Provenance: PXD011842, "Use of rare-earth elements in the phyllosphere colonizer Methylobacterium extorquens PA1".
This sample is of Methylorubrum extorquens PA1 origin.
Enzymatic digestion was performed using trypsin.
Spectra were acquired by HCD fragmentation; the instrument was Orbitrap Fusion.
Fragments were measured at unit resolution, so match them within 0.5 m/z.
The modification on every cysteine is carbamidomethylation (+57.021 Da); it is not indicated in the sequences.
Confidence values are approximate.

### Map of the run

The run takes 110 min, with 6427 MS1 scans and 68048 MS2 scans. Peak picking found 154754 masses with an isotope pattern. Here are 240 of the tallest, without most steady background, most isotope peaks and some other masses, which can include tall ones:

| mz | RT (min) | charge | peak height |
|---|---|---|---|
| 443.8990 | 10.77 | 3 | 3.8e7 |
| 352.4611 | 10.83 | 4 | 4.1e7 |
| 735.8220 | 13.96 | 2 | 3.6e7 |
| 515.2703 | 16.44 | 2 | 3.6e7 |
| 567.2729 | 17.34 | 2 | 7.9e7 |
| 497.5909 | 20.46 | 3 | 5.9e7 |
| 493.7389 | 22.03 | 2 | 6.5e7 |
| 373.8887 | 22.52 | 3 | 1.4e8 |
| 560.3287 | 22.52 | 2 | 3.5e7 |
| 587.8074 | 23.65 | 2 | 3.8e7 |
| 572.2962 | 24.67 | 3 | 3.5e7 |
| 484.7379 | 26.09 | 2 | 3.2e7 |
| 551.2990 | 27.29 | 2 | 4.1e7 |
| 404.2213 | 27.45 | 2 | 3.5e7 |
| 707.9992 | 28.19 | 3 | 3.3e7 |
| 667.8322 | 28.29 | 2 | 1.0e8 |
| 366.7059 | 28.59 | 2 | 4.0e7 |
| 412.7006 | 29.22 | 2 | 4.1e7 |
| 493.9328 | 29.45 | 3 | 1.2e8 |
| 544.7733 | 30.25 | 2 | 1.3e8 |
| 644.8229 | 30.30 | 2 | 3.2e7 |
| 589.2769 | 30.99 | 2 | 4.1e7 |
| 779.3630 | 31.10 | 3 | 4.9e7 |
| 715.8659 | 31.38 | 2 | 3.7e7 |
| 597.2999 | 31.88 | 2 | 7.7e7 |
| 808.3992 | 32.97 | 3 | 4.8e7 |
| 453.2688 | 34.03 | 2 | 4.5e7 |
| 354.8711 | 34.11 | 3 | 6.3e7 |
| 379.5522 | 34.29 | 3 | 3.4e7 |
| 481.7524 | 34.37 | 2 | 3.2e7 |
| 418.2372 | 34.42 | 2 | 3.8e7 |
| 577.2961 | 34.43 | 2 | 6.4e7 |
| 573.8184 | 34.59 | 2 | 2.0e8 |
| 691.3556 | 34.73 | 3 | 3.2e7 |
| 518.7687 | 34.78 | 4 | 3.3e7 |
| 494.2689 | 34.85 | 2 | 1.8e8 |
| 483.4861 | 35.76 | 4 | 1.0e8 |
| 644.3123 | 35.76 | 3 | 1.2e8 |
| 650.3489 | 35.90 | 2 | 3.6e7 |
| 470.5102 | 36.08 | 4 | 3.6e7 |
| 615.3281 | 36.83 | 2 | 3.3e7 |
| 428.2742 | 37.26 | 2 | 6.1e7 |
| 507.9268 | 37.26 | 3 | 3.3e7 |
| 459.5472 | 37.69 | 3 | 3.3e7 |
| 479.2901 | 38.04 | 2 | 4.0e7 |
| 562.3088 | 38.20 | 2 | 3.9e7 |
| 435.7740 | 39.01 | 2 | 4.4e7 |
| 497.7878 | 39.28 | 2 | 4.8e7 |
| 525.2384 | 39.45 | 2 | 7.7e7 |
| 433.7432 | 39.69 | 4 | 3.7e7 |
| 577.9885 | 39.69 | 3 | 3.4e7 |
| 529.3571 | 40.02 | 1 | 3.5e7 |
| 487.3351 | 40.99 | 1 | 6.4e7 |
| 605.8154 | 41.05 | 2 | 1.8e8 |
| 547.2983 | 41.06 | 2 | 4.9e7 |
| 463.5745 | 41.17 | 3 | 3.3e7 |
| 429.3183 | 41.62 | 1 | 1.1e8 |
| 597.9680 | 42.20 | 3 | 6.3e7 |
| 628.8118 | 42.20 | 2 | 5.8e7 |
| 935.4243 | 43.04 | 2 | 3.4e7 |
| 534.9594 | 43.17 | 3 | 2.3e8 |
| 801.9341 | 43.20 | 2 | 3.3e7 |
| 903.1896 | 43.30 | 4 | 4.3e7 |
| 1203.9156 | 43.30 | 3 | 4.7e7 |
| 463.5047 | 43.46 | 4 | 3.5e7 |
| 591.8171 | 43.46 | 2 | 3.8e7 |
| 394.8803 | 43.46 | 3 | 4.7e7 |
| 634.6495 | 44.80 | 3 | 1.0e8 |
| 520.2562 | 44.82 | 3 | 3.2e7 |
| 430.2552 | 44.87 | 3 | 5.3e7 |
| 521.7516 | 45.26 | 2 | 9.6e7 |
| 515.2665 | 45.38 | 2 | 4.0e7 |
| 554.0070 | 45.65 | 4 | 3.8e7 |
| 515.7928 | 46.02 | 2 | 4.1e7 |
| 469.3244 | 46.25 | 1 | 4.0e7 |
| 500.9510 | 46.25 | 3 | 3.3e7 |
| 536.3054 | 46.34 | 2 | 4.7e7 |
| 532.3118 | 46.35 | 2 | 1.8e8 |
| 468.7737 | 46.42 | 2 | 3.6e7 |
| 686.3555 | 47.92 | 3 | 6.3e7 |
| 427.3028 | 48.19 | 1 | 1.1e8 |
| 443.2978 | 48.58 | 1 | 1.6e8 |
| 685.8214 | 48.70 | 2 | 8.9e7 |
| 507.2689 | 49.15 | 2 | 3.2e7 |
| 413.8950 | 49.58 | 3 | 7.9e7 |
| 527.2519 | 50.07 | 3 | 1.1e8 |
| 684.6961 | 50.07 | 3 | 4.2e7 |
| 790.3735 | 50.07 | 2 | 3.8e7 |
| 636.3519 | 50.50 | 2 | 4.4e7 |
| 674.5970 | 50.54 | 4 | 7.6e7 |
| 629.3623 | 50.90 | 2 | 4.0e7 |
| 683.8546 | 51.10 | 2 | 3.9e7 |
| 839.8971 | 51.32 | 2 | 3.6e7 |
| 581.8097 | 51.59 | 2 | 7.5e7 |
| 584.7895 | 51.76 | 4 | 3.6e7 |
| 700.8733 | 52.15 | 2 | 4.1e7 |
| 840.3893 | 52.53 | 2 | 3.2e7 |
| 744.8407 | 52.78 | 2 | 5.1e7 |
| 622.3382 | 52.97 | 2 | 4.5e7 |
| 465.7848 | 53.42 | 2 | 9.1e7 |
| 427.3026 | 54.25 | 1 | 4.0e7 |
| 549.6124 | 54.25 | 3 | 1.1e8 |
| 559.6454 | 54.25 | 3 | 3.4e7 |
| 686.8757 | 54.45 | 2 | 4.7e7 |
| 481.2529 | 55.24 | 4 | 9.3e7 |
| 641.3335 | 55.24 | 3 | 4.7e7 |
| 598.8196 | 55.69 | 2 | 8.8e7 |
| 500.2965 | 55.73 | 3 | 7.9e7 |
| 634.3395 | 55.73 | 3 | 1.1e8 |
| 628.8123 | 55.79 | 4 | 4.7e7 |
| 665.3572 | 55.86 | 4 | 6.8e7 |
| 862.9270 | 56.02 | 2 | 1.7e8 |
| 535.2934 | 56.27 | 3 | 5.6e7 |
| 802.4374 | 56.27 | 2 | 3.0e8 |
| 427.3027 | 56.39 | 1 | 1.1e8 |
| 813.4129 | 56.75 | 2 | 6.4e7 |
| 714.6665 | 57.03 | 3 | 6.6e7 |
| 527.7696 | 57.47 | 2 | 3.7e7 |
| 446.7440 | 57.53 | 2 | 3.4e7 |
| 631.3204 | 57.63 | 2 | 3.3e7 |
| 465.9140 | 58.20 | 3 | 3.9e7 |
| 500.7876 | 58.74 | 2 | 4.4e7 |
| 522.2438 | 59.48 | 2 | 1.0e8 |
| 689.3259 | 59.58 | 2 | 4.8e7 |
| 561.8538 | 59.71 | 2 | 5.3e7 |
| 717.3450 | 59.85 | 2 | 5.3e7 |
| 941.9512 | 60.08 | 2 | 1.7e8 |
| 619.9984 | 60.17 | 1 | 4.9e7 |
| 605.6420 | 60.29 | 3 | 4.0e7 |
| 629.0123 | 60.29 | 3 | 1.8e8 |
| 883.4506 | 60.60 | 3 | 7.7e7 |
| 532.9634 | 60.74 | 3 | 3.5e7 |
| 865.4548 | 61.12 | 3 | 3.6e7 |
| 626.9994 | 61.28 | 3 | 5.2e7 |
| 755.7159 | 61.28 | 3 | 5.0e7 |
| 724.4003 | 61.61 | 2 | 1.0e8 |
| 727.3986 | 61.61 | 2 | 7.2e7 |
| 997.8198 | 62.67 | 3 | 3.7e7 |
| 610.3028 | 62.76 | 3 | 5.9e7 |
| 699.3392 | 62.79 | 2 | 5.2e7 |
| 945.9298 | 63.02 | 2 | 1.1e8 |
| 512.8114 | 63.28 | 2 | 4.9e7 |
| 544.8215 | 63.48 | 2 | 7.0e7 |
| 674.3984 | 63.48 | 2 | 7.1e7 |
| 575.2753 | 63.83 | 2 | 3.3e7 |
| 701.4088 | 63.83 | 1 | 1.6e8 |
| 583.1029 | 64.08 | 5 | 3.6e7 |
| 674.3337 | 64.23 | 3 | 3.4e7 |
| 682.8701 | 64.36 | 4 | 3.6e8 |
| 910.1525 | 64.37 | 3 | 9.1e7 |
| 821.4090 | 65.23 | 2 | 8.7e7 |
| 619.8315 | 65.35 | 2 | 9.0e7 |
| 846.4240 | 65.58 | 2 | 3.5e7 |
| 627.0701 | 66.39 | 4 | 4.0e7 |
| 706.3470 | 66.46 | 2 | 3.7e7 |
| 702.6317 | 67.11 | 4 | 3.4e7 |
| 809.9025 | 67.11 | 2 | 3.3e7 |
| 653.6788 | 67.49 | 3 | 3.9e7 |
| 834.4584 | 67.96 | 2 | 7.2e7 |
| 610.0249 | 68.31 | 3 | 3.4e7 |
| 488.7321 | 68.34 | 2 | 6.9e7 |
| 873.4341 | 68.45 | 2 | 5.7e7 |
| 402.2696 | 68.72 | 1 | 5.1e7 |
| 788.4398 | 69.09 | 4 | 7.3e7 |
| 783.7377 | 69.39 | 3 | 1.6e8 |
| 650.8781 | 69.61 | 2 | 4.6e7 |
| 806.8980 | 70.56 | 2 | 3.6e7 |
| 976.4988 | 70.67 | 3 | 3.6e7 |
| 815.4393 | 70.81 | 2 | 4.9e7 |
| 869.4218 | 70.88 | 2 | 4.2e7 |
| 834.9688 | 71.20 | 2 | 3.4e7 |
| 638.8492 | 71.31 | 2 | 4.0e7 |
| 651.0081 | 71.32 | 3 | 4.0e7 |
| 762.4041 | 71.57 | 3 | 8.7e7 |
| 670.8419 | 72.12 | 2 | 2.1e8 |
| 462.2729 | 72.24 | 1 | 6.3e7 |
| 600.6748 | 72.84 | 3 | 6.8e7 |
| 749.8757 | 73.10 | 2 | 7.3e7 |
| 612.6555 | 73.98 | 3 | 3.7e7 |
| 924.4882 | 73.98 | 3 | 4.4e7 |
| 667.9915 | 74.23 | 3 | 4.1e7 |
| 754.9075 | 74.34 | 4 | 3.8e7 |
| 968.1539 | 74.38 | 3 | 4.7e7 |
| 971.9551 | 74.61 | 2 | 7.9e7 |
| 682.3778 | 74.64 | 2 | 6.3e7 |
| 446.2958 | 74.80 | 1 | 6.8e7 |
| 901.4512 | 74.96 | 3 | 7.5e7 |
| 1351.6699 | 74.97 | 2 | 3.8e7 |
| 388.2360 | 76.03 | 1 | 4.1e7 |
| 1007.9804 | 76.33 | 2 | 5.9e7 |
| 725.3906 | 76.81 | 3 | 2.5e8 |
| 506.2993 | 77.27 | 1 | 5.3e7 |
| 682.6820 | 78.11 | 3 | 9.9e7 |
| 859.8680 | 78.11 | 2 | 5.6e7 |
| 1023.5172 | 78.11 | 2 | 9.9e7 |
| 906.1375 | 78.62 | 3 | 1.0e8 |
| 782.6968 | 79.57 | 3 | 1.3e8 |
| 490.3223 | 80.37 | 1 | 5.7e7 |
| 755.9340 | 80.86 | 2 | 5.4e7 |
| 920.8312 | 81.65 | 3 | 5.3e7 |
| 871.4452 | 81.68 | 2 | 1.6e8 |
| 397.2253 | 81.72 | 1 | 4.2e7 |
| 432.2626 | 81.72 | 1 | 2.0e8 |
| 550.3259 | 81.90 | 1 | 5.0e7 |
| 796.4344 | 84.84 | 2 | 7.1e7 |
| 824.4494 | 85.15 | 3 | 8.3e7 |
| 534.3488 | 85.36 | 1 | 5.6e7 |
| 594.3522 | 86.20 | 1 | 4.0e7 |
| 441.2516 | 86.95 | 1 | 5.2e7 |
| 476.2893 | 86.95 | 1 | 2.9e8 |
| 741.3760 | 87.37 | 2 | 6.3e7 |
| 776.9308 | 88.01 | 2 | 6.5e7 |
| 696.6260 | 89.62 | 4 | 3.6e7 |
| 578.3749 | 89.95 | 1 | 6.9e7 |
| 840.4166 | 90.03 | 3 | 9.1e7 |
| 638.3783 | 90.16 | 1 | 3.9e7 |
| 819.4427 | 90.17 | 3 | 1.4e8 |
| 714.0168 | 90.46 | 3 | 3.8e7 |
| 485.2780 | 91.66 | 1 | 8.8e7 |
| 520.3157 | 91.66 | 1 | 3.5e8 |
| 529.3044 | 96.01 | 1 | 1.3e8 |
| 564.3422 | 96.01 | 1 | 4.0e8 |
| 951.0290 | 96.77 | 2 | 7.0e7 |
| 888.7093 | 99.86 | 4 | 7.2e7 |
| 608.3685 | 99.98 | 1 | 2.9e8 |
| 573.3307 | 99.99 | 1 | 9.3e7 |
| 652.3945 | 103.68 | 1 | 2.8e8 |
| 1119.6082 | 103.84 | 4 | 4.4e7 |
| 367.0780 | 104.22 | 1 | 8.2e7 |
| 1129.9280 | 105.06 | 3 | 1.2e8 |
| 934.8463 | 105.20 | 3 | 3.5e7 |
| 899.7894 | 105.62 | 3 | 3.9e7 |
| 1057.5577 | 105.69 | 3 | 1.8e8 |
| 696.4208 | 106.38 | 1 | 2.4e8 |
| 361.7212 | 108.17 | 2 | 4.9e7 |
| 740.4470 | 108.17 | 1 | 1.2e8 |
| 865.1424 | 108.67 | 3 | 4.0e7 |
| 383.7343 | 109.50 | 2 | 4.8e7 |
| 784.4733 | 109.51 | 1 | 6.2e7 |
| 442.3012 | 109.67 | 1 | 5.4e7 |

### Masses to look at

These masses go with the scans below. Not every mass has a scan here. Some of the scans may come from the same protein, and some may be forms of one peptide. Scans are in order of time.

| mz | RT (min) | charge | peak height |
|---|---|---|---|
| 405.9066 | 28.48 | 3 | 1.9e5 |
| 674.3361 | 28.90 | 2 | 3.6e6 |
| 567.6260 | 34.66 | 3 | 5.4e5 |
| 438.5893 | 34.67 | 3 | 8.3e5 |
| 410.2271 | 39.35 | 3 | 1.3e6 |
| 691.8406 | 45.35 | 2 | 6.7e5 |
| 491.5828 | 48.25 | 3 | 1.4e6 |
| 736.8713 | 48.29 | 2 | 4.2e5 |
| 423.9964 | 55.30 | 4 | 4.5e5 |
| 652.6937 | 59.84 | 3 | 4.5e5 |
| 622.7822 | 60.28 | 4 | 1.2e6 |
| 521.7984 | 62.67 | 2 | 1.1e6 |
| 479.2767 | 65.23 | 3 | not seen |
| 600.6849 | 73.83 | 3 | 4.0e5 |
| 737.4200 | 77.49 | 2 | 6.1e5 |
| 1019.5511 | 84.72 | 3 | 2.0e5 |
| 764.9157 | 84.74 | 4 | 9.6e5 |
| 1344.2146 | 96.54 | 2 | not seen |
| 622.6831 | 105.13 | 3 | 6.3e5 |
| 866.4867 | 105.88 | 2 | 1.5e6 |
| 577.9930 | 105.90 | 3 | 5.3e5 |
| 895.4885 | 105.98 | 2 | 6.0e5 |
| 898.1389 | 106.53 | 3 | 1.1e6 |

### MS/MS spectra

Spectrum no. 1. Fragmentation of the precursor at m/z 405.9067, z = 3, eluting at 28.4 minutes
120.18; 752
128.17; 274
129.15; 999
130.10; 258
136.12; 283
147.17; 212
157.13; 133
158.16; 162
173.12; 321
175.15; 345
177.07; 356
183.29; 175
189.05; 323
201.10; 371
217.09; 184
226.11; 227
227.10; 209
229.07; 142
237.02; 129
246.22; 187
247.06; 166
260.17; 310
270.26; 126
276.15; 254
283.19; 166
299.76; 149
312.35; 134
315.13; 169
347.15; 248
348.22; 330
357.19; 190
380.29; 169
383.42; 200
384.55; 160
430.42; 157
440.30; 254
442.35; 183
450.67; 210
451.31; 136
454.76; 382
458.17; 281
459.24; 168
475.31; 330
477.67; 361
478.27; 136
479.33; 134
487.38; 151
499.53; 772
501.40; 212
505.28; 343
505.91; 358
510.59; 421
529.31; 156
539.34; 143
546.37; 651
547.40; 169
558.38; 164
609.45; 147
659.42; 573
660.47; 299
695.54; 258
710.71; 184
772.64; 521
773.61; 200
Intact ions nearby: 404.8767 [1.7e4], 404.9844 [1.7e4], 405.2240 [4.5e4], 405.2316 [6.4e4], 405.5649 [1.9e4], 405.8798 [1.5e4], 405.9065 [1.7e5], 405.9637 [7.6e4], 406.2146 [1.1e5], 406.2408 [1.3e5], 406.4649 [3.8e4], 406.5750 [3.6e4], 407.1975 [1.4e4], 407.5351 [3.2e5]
Peptide: VTDKLLAQATR, confident
Assignments:
y1-H2O	157.13
y1-NH3	158.16
a2	173.12
y1	175.15
b2	201.10
y2	276.15
y3	347.15
y4	475.31
b5-H2O	539.34
y5	546.37
y5 13C	547.40
y6	659.42
y6 13C	660.47
y7	772.64
y7 13C	773.61

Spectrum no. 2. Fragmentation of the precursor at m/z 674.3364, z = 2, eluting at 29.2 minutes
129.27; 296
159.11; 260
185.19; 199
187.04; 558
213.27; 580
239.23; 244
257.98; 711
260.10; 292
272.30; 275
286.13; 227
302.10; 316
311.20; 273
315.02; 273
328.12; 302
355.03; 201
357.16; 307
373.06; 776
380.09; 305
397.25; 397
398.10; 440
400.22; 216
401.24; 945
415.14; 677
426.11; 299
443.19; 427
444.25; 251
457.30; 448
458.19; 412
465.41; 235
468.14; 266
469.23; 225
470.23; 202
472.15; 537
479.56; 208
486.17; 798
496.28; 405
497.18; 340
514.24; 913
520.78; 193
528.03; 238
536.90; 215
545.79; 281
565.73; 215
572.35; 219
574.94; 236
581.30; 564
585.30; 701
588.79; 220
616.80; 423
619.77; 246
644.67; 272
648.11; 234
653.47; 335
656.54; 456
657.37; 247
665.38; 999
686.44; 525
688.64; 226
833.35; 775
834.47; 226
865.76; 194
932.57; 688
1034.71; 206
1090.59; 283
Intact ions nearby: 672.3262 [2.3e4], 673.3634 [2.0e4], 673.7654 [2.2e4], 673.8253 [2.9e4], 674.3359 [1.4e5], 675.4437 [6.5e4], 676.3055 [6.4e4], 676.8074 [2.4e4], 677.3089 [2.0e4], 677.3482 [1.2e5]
Peptide: DAAGTVFNDGKPR, confident
Assignments:
a2	159.11
b2	187.04
b3	257.98
y2	272.30
b4	315.02
b5-H2O	398.10
y3	400.22
y4	457.30
y10²⁺	545.79
y5	572.35
y11²⁺	581.30
y12²⁺	616.80
precursor-H2O²⁺	665.38
y6	686.44
y7	833.35
y7 13C	834.47
y8	932.57
y10	1090.59

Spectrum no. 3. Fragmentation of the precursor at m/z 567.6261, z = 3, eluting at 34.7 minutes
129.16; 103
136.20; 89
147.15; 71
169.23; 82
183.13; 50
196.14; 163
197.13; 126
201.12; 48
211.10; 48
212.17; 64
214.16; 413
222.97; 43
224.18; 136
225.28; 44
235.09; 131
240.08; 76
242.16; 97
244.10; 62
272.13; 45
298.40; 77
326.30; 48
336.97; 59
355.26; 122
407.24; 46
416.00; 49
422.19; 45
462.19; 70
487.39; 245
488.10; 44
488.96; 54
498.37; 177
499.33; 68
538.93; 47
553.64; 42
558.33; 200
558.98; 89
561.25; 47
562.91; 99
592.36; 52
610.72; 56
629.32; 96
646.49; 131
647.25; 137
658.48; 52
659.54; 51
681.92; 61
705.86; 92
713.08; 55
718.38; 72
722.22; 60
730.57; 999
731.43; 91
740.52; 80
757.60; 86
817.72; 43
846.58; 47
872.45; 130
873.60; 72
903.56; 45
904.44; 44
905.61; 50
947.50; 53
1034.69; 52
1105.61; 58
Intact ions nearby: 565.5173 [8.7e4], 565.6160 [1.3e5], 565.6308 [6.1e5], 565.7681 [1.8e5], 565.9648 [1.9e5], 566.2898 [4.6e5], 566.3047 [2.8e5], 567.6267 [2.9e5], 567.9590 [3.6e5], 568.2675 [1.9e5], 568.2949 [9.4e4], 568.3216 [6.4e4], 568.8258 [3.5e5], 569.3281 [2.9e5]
Peptide: QIPAADASTQAGKWEK, confident
Assignments:
y1-H2O	129.16
y1	147.15
a2	214.16
b2-H2O	224.18
b2	242.16
y3	462.19
y14³⁺	487.39
y11²⁺	610.72
y5-H2O	629.32
y12²⁺	646.49
y5	647.25
y13²⁺	681.92
y6	718.38
y14²⁺	730.57
y7	846.58
y8	947.50
y9	1034.69
y10	1105.61

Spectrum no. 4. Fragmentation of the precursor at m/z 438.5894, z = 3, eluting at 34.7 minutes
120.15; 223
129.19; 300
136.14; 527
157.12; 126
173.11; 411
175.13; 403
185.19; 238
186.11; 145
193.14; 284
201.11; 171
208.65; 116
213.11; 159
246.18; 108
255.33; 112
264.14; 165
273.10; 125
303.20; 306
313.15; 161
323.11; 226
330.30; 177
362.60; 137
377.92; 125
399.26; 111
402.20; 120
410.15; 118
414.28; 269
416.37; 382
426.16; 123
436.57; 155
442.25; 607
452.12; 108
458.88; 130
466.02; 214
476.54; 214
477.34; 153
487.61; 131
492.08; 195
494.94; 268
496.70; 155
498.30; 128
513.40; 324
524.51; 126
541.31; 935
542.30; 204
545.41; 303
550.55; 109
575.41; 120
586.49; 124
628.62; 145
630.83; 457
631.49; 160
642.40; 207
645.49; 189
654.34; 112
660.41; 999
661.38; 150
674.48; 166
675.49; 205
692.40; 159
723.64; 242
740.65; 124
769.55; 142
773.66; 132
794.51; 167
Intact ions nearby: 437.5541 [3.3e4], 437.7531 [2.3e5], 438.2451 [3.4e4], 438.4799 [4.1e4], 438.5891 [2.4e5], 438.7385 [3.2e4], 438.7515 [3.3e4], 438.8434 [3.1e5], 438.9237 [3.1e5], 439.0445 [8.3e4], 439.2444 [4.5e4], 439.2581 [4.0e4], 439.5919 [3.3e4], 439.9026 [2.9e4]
Peptide: DRGIVIDEIKR, confident
Assignments:
y1-H2O	157.12
y1	175.13
y2	303.20
y3-NH3	399.26
a4	414.28
y3	416.37
b4	442.25
b5	541.31
b5 13C	542.30
y4	545.41
b6	654.34
y5	660.41
y5 13C	661.38

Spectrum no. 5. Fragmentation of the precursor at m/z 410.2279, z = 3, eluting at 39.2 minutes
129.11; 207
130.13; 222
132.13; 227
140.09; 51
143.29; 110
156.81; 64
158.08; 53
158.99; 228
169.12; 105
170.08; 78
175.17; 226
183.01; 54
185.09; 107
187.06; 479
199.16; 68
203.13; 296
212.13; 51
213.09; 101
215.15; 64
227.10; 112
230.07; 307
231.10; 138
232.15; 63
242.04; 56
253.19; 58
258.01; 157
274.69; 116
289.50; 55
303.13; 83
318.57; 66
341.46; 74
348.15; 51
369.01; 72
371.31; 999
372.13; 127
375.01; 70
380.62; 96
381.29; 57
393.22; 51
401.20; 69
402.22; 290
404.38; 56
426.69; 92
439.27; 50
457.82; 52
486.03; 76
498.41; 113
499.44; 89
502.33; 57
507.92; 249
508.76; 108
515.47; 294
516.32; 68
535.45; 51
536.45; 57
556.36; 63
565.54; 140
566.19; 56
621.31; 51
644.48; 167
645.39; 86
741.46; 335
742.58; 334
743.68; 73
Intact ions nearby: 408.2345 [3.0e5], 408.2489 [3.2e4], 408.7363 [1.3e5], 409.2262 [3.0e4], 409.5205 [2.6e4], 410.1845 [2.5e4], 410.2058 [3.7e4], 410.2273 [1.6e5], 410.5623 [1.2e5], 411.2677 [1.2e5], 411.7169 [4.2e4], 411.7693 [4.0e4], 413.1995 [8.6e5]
Peptide: AWTEPELVKR, confident
Assignments:
y1-NH3	158.08
W immonium	158.99
y1	175.17
a2	230.07
b2	258.01
y2	303.13
y6²⁺	371.31
y3	402.22
y4-NH3	498.41
y4	515.47
y4 13C	516.32
y5	644.48
y5 13C	645.39
y6	741.46

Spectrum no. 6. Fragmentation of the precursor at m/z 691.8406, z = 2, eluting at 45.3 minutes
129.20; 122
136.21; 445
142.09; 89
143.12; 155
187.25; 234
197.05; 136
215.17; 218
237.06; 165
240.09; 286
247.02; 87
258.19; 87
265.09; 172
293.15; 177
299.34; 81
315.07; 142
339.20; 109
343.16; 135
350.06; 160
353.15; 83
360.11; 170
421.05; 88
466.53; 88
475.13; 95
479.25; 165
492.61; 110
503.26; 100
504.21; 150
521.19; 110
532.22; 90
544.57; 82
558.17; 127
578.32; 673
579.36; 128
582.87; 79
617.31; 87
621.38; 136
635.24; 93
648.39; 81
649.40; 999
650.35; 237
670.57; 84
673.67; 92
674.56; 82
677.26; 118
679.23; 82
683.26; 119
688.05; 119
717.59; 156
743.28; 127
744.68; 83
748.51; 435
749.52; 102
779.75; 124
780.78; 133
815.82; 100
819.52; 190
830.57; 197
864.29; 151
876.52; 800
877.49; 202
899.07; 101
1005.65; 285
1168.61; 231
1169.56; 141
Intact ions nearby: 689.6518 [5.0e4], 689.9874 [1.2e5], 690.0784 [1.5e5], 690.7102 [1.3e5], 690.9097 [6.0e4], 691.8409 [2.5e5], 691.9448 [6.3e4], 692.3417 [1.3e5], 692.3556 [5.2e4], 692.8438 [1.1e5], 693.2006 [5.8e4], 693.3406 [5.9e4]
Peptide: ITYEGAVAGMNTR, confident
Assignments:
Y immonium	136.21
a2	187.25
b2	215.17
y2-H2O	258.19
a4	479.25
y10²⁺ or y4-H2O	503.26
y4	521.19
y5	578.32
y5 13C	579.36
b6-H2O	617.31
b6 or y12²⁺	635.24
y6	649.40
y6 13C	650.35
y7	748.51
y7 13C	749.52
y8	819.52
y9	876.52
y9 13C	877.49
y10	1005.65
y11	1168.61
y11 13C	1169.56

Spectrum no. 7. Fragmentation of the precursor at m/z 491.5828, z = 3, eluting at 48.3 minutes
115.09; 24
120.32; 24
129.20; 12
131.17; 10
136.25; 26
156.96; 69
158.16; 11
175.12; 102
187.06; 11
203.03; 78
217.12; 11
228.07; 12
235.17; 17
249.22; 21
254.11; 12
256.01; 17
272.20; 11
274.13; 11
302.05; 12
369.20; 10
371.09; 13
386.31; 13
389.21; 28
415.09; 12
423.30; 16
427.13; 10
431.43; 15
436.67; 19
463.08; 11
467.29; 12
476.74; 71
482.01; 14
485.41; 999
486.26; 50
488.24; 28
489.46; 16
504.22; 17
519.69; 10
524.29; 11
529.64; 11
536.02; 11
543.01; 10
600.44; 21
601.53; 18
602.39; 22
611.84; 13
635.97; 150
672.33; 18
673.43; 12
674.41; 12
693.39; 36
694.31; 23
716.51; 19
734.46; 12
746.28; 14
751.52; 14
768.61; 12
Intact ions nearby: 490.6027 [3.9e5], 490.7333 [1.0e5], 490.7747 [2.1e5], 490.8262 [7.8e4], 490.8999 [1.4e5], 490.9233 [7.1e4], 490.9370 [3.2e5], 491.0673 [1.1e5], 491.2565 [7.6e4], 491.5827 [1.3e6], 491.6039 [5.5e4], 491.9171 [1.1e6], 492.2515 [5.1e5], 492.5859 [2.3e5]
Peptide: SDADDPRDLVLTR, confident
Assignments:
y1 or a2	175.12
b2	203.03
y8²⁺	485.41
y4	488.24
y10²⁺	600.44
y11²⁺	635.97
y12²⁺	693.39

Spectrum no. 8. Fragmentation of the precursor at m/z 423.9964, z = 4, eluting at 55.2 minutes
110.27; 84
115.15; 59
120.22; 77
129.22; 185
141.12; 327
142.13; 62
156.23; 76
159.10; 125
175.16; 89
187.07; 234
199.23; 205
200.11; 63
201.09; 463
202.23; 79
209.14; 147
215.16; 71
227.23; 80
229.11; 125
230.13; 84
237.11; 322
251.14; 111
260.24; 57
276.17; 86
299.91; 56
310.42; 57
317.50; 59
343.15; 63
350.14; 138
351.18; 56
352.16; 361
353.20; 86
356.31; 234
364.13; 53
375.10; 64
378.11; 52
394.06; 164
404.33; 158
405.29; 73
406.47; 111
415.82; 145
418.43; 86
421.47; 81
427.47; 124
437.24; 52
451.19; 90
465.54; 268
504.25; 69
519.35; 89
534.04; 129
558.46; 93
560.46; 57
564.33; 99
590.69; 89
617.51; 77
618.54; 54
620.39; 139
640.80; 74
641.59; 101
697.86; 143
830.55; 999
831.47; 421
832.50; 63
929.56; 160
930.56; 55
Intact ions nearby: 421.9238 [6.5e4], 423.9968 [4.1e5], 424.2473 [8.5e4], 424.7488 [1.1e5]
Peptide: ADIITLHVPLTDKTR, confident
Assignments:
a2	159.10
y1	175.16
b2	187.07
y4²⁺	260.24
y2	276.17
y9³⁺	356.31
y10³⁺	394.06
y3	404.33
y7²⁺	415.82
y8²⁺ or y12³⁺	465.54
y4	519.35
y9²⁺	534.04
y10²⁺	590.69
y5	620.39
y12²⁺	697.86
y7	830.55
y7 13C	831.47
y8	929.56
y8 13C	930.56

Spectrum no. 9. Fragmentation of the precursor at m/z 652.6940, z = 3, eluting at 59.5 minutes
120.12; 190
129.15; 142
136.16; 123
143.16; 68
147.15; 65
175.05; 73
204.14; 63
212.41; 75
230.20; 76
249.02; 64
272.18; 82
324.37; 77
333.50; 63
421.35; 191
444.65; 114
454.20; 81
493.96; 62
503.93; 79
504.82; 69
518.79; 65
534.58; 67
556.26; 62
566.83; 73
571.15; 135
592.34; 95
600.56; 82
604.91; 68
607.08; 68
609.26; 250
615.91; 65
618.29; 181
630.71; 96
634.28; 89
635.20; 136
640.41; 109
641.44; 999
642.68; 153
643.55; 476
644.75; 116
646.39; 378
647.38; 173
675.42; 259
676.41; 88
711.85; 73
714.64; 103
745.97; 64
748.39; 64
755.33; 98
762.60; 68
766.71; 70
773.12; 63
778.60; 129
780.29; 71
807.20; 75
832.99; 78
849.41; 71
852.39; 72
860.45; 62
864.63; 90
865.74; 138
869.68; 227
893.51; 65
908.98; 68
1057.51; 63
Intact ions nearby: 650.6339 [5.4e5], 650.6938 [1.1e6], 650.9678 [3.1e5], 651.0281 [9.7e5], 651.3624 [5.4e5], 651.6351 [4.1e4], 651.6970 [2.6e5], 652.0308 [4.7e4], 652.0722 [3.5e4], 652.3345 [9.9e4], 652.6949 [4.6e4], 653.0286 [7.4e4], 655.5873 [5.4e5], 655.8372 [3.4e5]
Peptide: RAGIRDGDIVLDPGIGFGK, confident
Assignments:
F immonium	120.12
a1 or y1-H2O	129.15
b3²⁺	143.16
y1	147.15
y2	204.14
b8²⁺	421.35
y12²⁺	615.91
b12²⁺	641.44
precursor-H2O³⁺	646.39
y7	675.42
y7 13C	676.41

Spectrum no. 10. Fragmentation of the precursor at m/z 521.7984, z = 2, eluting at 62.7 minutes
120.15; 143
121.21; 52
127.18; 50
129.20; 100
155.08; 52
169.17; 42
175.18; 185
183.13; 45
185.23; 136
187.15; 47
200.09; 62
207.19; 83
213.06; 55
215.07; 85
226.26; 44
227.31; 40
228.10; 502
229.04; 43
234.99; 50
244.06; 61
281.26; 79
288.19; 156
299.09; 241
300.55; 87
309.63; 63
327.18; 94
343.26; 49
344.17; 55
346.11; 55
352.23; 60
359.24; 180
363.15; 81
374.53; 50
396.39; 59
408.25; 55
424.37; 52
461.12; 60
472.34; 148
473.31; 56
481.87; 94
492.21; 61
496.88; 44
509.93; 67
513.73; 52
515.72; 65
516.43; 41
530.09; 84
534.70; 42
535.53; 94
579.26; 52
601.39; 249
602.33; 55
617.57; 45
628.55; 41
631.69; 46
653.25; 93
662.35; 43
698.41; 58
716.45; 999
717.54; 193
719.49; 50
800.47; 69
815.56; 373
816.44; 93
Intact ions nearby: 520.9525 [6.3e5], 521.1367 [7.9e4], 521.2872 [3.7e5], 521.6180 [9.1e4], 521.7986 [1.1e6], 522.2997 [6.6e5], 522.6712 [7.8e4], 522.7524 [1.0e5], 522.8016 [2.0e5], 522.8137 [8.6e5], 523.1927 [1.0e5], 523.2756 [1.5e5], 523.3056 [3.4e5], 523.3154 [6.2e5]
Peptide: GGLVDEIALR, confident
Assignments:
y1	175.18
a3	200.09
b3	228.10
y2	288.19
b4	327.18
y3	359.24
y7²⁺	408.25
y4	472.34
y4 13C	473.31
y5	601.39
y5 13C	602.33
y6-H2O	698.41
y6	716.45
y6 13C	717.54
y7	815.56
y7 13C	816.44

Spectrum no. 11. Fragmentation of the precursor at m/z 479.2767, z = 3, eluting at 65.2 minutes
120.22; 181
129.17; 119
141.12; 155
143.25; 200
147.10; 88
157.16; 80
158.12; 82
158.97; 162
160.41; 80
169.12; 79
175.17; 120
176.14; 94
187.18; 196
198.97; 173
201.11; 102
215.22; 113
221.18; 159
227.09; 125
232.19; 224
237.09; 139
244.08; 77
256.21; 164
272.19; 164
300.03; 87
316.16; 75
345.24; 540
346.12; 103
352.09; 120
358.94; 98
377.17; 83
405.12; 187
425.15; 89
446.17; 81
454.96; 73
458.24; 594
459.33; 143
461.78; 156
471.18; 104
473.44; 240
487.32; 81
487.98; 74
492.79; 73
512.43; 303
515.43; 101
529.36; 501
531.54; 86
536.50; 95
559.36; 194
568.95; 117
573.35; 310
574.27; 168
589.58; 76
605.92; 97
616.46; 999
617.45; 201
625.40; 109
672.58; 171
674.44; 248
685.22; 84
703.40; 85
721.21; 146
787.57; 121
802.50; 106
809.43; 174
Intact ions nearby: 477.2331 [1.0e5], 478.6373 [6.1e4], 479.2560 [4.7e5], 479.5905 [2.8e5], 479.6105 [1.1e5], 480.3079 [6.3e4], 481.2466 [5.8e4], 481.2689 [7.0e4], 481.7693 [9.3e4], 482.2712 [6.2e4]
Relative to scan 8, this peptide measures about 257.15 Da lighter. Shared peaks include scan 8's b2. Shifted by that mass, divided by the ion's charge: scan 8's y3 to 147.10 (y1 here), y7 to 573.35 (y5 here), y8 to 672.58 (y6 here), y10²⁺ to 461.78 (y8²⁺ here), y12²⁺ to 568.95 (y10²⁺ here).
Peptide: ADIITLHVPLTDK, confident
Assignments:
y1-H2O	129.17
y1	147.10
b2-H2O	169.12
b2	187.18
y2-H2O	244.08
a3	272.19
y3-H2O	345.24
y8²⁺	461.78
precursor-H2O³⁺	473.44
y9²⁺	512.43
y10²⁺	568.95
y5	573.35
y11-H2O²⁺	616.46
y11²⁺	625.40
y6	672.58
y7	809.43

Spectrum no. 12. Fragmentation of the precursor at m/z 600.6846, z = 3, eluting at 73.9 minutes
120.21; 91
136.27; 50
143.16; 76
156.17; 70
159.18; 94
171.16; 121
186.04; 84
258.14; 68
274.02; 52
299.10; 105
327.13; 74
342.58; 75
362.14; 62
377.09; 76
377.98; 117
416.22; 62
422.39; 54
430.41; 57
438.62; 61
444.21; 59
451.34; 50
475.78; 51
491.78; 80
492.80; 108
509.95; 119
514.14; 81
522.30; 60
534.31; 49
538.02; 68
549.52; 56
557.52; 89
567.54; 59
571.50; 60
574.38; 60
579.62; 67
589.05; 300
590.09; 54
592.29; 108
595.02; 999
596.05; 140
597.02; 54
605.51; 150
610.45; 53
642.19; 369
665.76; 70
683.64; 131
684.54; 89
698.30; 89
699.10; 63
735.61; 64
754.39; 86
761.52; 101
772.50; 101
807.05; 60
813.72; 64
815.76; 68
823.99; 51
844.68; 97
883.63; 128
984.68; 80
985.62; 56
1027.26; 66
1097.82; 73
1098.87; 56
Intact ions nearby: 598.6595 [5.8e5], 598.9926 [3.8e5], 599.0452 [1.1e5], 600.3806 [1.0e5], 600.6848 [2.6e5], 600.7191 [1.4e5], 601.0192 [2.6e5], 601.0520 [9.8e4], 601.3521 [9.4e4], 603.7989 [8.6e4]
Peptide: LGSFLGQLTEAPIKGIR, confident
Assignments:
F immonium	120.21
a2	143.16
b2	171.16
b3	258.14
y7²⁺	377.98
y9²⁺	492.80
y10²⁺	549.52
precursor-H2O³⁺	595.02
y12²⁺	642.19
y6	683.64
y13²⁺	698.30
y7	754.39
b16²⁺	813.72
y15²⁺	815.76
y8	883.63
y9	984.68
y9 13C	985.62
y10	1097.82
y10 13C	1098.87

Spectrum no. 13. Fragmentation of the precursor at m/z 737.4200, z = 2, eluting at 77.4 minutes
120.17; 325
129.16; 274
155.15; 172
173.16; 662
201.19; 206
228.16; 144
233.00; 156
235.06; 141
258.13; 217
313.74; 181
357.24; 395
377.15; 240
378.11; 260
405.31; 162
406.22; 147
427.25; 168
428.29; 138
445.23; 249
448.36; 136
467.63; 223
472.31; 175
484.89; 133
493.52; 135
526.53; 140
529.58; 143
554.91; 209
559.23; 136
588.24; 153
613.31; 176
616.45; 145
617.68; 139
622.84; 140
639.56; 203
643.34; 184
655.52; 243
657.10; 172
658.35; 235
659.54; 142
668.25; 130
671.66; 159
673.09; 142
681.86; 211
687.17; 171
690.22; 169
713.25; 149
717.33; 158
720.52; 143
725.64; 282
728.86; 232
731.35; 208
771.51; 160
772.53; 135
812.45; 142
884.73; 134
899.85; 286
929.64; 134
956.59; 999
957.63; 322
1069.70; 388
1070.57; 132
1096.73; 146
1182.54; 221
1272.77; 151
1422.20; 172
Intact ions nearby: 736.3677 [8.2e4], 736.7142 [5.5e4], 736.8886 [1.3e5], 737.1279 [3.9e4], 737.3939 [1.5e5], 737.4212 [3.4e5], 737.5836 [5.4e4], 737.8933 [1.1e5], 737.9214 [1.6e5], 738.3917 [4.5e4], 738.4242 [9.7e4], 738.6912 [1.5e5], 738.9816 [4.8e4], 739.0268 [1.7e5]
Relative to scan 12, this peptide measures about 326.21 Da lighter. Recurring here: that scan's b3. Shifted by that mass: scan 12's y6 to 357.24 (y3 here), y7 to 428.29 (y4 here), y9 to 658.35 (y6 here), y10 to 771.51 (y7 here).
Peptide: LGSFLGQLTEAPIK, confident
Assignments:
F immonium	120.17
y1-H2O	129.16
b3	258.13
y3	357.24
a4 or y7-H2O²⁺	377.15
b4	405.31
y4	428.29
y6	658.35
y7	771.51
y9	956.59
y9 13C	957.63
y10	1069.70
y10 13C	1070.57

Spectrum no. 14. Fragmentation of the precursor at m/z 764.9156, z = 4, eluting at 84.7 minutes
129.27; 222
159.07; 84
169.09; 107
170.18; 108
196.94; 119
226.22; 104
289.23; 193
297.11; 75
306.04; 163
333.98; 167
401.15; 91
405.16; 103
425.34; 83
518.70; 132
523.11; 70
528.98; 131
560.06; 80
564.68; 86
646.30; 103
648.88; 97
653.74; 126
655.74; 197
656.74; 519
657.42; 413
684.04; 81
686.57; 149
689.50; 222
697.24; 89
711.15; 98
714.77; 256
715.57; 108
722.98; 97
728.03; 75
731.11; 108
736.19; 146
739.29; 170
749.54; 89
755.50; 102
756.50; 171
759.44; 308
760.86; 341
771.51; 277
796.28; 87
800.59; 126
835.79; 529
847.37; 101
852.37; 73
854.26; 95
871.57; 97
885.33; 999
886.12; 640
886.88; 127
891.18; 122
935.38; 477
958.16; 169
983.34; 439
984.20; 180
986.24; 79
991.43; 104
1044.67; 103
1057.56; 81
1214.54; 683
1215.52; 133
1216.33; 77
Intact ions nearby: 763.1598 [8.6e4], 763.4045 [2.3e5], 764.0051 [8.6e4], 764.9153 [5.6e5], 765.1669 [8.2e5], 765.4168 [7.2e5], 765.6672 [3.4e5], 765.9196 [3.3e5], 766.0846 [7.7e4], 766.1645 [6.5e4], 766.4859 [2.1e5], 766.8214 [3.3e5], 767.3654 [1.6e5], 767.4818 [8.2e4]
Peptide: WFAPKPYTTPVVELDLRPGGSNLIVMR, confident
Assignments:
W immonium	159.07
y2-NH3	289.23
y2 or a2	306.04
b2	333.98
y3 or b3	405.16
y12²⁺	656.74
y19³⁺	689.50
y13²⁺	714.77
y15²⁺	835.79
b23³⁺	847.37
y8-H2O	871.57
y16²⁺	885.33
y18²⁺	983.34
b8	991.43
y22²⁺	1214.54

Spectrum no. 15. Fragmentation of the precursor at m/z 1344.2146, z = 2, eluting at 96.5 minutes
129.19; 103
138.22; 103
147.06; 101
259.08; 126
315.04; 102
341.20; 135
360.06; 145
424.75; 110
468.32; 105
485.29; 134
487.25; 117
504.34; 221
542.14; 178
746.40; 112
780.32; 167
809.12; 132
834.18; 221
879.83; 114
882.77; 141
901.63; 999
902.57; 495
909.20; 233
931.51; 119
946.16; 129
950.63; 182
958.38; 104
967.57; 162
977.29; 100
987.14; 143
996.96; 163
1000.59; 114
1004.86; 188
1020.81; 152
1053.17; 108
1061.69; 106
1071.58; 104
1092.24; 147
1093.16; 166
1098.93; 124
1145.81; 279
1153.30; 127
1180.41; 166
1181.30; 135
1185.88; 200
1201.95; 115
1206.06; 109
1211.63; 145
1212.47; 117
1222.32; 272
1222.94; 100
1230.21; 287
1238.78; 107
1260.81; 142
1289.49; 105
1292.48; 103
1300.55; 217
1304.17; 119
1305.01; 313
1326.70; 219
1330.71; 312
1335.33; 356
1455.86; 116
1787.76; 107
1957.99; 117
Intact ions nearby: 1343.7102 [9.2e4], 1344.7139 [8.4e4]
Peptide: IATAESCTGGLVAGLLTAVPGSSAVVER as its M+1 isotope, likely
Assignments:
b5-H2O	468.32
y4-NH3	485.29
b8	834.18
y9	901.63
y9 13C	902.57
y10	1000.59
b11	1061.69
y11	1071.58
y23-H2O²⁺	1092.24
y15	1455.86

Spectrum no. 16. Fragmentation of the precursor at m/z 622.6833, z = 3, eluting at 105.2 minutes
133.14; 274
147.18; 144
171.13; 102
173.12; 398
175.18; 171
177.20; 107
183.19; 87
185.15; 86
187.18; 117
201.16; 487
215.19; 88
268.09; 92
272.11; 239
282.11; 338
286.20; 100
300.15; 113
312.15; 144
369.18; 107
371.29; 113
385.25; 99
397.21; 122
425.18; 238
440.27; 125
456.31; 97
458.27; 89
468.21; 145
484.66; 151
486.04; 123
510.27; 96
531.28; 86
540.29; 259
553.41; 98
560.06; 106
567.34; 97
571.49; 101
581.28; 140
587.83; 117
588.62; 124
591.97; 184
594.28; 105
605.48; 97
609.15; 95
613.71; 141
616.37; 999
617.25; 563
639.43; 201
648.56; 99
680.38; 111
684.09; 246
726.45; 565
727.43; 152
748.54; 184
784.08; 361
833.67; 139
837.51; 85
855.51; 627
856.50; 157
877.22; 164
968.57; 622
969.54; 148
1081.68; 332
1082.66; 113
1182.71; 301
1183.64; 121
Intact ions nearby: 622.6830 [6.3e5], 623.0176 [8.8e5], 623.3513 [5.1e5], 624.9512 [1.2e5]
Peptide: LSVAEALTLLESVDLHR, confident
Assignments:
a2	173.12
y1	175.18
b2-H2O	183.19
b2	201.16
b3	300.15
y2	312.15
b4	371.29
y3	425.18
y4	540.29
b6-H2O	553.41
y10²⁺	591.97
b12-H2O²⁺	605.48
y5	639.43
y11²⁺	648.56
y12²⁺	684.09
y6	726.45
y6 13C	727.43
y13²⁺	748.54
y14²⁺	784.08
y15²⁺	833.67
y7-H2O or b16-H2O²⁺	837.51
y7	855.51
y7 13C	856.50
y16²⁺	877.22
y8	968.57
y8 13C	969.54
y9	1081.68
y9 13C	1082.66
y10	1182.71
y10 13C	1183.64

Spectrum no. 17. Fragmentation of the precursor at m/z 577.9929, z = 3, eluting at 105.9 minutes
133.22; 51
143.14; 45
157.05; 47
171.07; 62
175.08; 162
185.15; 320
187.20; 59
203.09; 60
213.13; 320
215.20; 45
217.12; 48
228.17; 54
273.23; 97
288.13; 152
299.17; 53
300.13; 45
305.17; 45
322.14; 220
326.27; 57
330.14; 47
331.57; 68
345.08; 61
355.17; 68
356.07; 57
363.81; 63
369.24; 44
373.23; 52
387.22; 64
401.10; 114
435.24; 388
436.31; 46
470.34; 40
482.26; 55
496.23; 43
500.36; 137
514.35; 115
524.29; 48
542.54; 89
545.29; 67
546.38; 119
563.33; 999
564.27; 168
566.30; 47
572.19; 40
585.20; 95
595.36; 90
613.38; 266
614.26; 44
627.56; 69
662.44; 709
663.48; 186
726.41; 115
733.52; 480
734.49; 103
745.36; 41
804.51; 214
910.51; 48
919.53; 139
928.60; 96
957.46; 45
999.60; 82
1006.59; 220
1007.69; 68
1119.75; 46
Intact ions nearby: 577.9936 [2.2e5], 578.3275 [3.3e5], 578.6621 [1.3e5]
Peptide: VLITDALSDAAVQIFR, confident
Assignments:
y1	175.08
a2	185.15
b2	213.13
y2-NH3	305.17
y2	322.14
b3	326.27
y3	435.24
y3 13C	436.31
b10²⁺	500.36
a5	514.35
b5-H2O	524.29
y4-NH3	546.38
y4	563.33
y4 13C	564.27
b12²⁺	585.20
b6-H2O	595.36
b6	613.38
b6 13C	614.26
y5	662.44
y5 13C	663.48
b7	726.41
y6	733.52
y6 13C	734.49
y7	804.51
b9-H2O	910.51
y8	919.53
b9	928.60
b10	999.60
y9	1006.59
y9 13C	1007.69
y10	1119.75

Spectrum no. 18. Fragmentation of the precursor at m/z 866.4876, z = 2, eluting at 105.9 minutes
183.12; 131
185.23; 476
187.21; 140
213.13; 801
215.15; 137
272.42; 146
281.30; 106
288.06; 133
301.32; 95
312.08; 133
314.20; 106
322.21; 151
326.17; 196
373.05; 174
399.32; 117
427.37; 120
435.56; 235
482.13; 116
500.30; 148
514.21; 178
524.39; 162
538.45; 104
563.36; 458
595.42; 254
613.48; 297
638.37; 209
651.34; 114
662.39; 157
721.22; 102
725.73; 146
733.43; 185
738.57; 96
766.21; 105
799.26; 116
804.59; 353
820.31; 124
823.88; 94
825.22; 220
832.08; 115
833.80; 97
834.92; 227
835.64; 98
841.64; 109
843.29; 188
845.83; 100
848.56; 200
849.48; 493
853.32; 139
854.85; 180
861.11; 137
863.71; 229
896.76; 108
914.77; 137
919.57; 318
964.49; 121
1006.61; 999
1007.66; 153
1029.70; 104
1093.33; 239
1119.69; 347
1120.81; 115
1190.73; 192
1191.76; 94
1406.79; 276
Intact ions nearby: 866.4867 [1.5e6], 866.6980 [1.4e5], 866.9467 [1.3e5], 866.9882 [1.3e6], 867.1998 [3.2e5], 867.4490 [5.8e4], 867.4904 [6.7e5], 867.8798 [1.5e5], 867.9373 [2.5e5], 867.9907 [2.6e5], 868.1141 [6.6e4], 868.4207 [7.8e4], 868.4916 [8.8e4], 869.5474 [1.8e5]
The same neutral mass as scan 17, at another charge and at about the same time. The peaks in common include that scan's y2, y4, y5, y6, y7, y8, y9 and y10.
Peptide: VLITDALSDAAVQIFR, confident
Assignments:
a2	185.23
b2	213.13
y2	322.21
b3	326.17
a4	399.32
b4	427.37
b5-H2O	524.39
y4	563.36
b6-H2O	595.42
b6	613.48
y5	662.39
y6	733.43
y7	804.59
y8	919.57
y9	1006.61
y9 13C	1007.66
y10	1119.69
y10 13C	1120.81
y11	1190.73
y11 13C	1191.76
y13	1406.79

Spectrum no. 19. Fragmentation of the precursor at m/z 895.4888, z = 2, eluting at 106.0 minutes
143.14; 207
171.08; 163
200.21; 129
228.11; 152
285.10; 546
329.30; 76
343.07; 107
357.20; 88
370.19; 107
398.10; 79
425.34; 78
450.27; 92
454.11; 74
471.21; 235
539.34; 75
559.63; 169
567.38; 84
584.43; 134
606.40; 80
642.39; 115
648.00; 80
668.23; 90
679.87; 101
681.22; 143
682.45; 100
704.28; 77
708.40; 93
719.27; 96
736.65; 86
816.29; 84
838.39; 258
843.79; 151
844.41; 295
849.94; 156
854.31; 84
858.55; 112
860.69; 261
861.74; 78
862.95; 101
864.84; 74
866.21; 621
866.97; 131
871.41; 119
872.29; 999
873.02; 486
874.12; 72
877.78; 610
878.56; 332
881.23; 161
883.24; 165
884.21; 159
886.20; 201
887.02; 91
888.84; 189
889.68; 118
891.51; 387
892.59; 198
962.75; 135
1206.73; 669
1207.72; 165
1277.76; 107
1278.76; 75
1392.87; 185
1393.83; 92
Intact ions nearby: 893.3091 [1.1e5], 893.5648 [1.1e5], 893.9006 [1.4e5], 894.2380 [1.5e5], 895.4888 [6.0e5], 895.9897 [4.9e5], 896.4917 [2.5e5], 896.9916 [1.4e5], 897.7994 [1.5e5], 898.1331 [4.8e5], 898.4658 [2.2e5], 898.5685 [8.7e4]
Peptide: GINIDAPFAPLMLYVR, confident
Assignments:
a2	143.14
b2	171.08
b3	285.10
a4	370.19
b4	398.10
b6-NH3	567.38
b6	584.43
b7 or y5	681.22
y7	891.51
y7 13C	892.59
y8	962.75
y10	1206.73
y10 13C	1207.72
y11	1277.76
y11 13C	1278.76
y12	1392.87
y12 13C	1393.83

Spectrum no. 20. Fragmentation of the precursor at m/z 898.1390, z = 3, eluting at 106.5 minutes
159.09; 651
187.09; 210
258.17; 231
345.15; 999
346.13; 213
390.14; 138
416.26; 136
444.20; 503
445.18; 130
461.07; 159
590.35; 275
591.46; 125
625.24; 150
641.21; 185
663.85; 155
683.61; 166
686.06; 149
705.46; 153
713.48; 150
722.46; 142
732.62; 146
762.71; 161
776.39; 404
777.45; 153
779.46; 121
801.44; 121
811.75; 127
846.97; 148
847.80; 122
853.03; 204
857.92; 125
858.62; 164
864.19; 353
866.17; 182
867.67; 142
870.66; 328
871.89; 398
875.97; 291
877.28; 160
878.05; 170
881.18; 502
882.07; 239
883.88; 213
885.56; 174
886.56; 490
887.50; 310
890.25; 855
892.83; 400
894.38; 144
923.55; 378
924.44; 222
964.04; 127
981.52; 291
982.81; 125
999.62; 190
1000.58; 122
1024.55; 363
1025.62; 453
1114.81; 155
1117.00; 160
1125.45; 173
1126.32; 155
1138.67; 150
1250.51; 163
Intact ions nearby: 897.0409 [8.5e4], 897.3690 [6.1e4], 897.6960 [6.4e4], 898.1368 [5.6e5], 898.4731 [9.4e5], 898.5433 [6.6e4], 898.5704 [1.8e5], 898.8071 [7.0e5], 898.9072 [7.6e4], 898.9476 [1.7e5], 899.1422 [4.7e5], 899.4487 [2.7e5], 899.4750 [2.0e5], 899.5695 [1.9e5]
Peptide: SAWVPSEKPFLTVILTFADEAGGTR, confident
Assignments:
y2-H2O	258.17
b3	345.15
y4	390.14
a4	416.26
b4	444.20
b4 13C	445.18
y6	590.35
y6 13C	591.46
y7	705.46
y8	776.39
y8 13C	777.45
b8 or b16²⁺	885.56
y9	923.55
y9 13C	924.44
y10	1024.55
y21²⁺	1125.45

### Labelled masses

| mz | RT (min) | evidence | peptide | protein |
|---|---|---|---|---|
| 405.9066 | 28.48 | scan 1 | VTDKLLAQATR | serA |
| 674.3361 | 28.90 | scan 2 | DAAGTVFNDGKPR | serA |
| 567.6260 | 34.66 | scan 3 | QIPAADASTQAGKWEK | serA |
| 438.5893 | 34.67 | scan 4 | DRGIVIDEIKR | serA |
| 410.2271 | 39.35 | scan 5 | AWTEPELVKR | Polyketide cyclase (A0A1S1P7Z2) |
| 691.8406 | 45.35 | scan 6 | ITYEGAVAGMNTR | serA |
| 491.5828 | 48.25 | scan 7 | SDADDPRDLVLTR | Polyketide cyclase (A0A1S1P7Z2) |
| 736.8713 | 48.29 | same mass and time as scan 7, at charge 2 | SDADDPRDLVLTR | Polyketide cyclase (A0A1S1P7Z2) |
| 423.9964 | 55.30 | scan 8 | ADIITLHVPLTDKTR | serA |
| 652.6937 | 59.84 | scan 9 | RAGIRDGDIVLDPGIGFGK | Dihydropteroate synthase (A0A1S1P916) |
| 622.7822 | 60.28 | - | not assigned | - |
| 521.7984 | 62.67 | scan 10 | GGLVDEIALR | serA |
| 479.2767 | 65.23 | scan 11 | ADIITLHVPLTDK | serA |
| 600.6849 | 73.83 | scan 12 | LGSFLGQLTEAPIKGIR | serA |
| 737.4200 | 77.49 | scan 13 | LGSFLGQLTEAPIK | serA |
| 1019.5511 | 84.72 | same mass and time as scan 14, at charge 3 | WFAPKPYTTPVVELDLRPGGSNLIVMR | Polyketide cyclase (A0A1S1P7Z2) |
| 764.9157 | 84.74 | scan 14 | WFAPKPYTTPVVELDLRPGGSNLIVMR | Polyketide cyclase (A0A1S1P7Z2) |
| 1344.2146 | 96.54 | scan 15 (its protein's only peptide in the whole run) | IATAESCTGGLVAGLLTAVPGSSAVVER as its M+1 isotope (uncertain) | CinA family protein (A0AAX3WBM8), if the peptide is right (rests on one peptide) |
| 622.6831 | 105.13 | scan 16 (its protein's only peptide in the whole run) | LSVAEALTLLESVDLHR | CinA family protein (A0AAX3WBM8) (rests on one peptide) |
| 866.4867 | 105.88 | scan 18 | VLITDALSDAAVQIFR | serA |
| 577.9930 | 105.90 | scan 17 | VLITDALSDAAVQIFR | serA |
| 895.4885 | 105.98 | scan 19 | GINIDAPFAPLMLYVR | serA |
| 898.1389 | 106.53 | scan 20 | SAWVPSEKPFLTVILTFADEAGGTR | Polyketide cyclase (A0A1S1P7Z2) |

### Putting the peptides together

- Scans 1, 2, 3, 4, 6, 8, 10, 11, 12, 13, 17, 18 and 19: 12 peptides of D-3-phosphoglycerate dehydrogenase (serA, A0AAX3WJM5, Methylorubrum extorquens). These scans cover residues 11-26, 63-73, 124-139, 204-218, 241-250, 343-372, 401-411, 434-446 and 452-467 of its 535 residues.
- Scans 5, 7, 14 and 20: 4 peptides of Polyketide cyclase (BK022_10040, A0A1S1P7Z2, Methylorubrum extorquens). These scans cover residues 2-14, 26-62 and 92-116 of its 155 residues.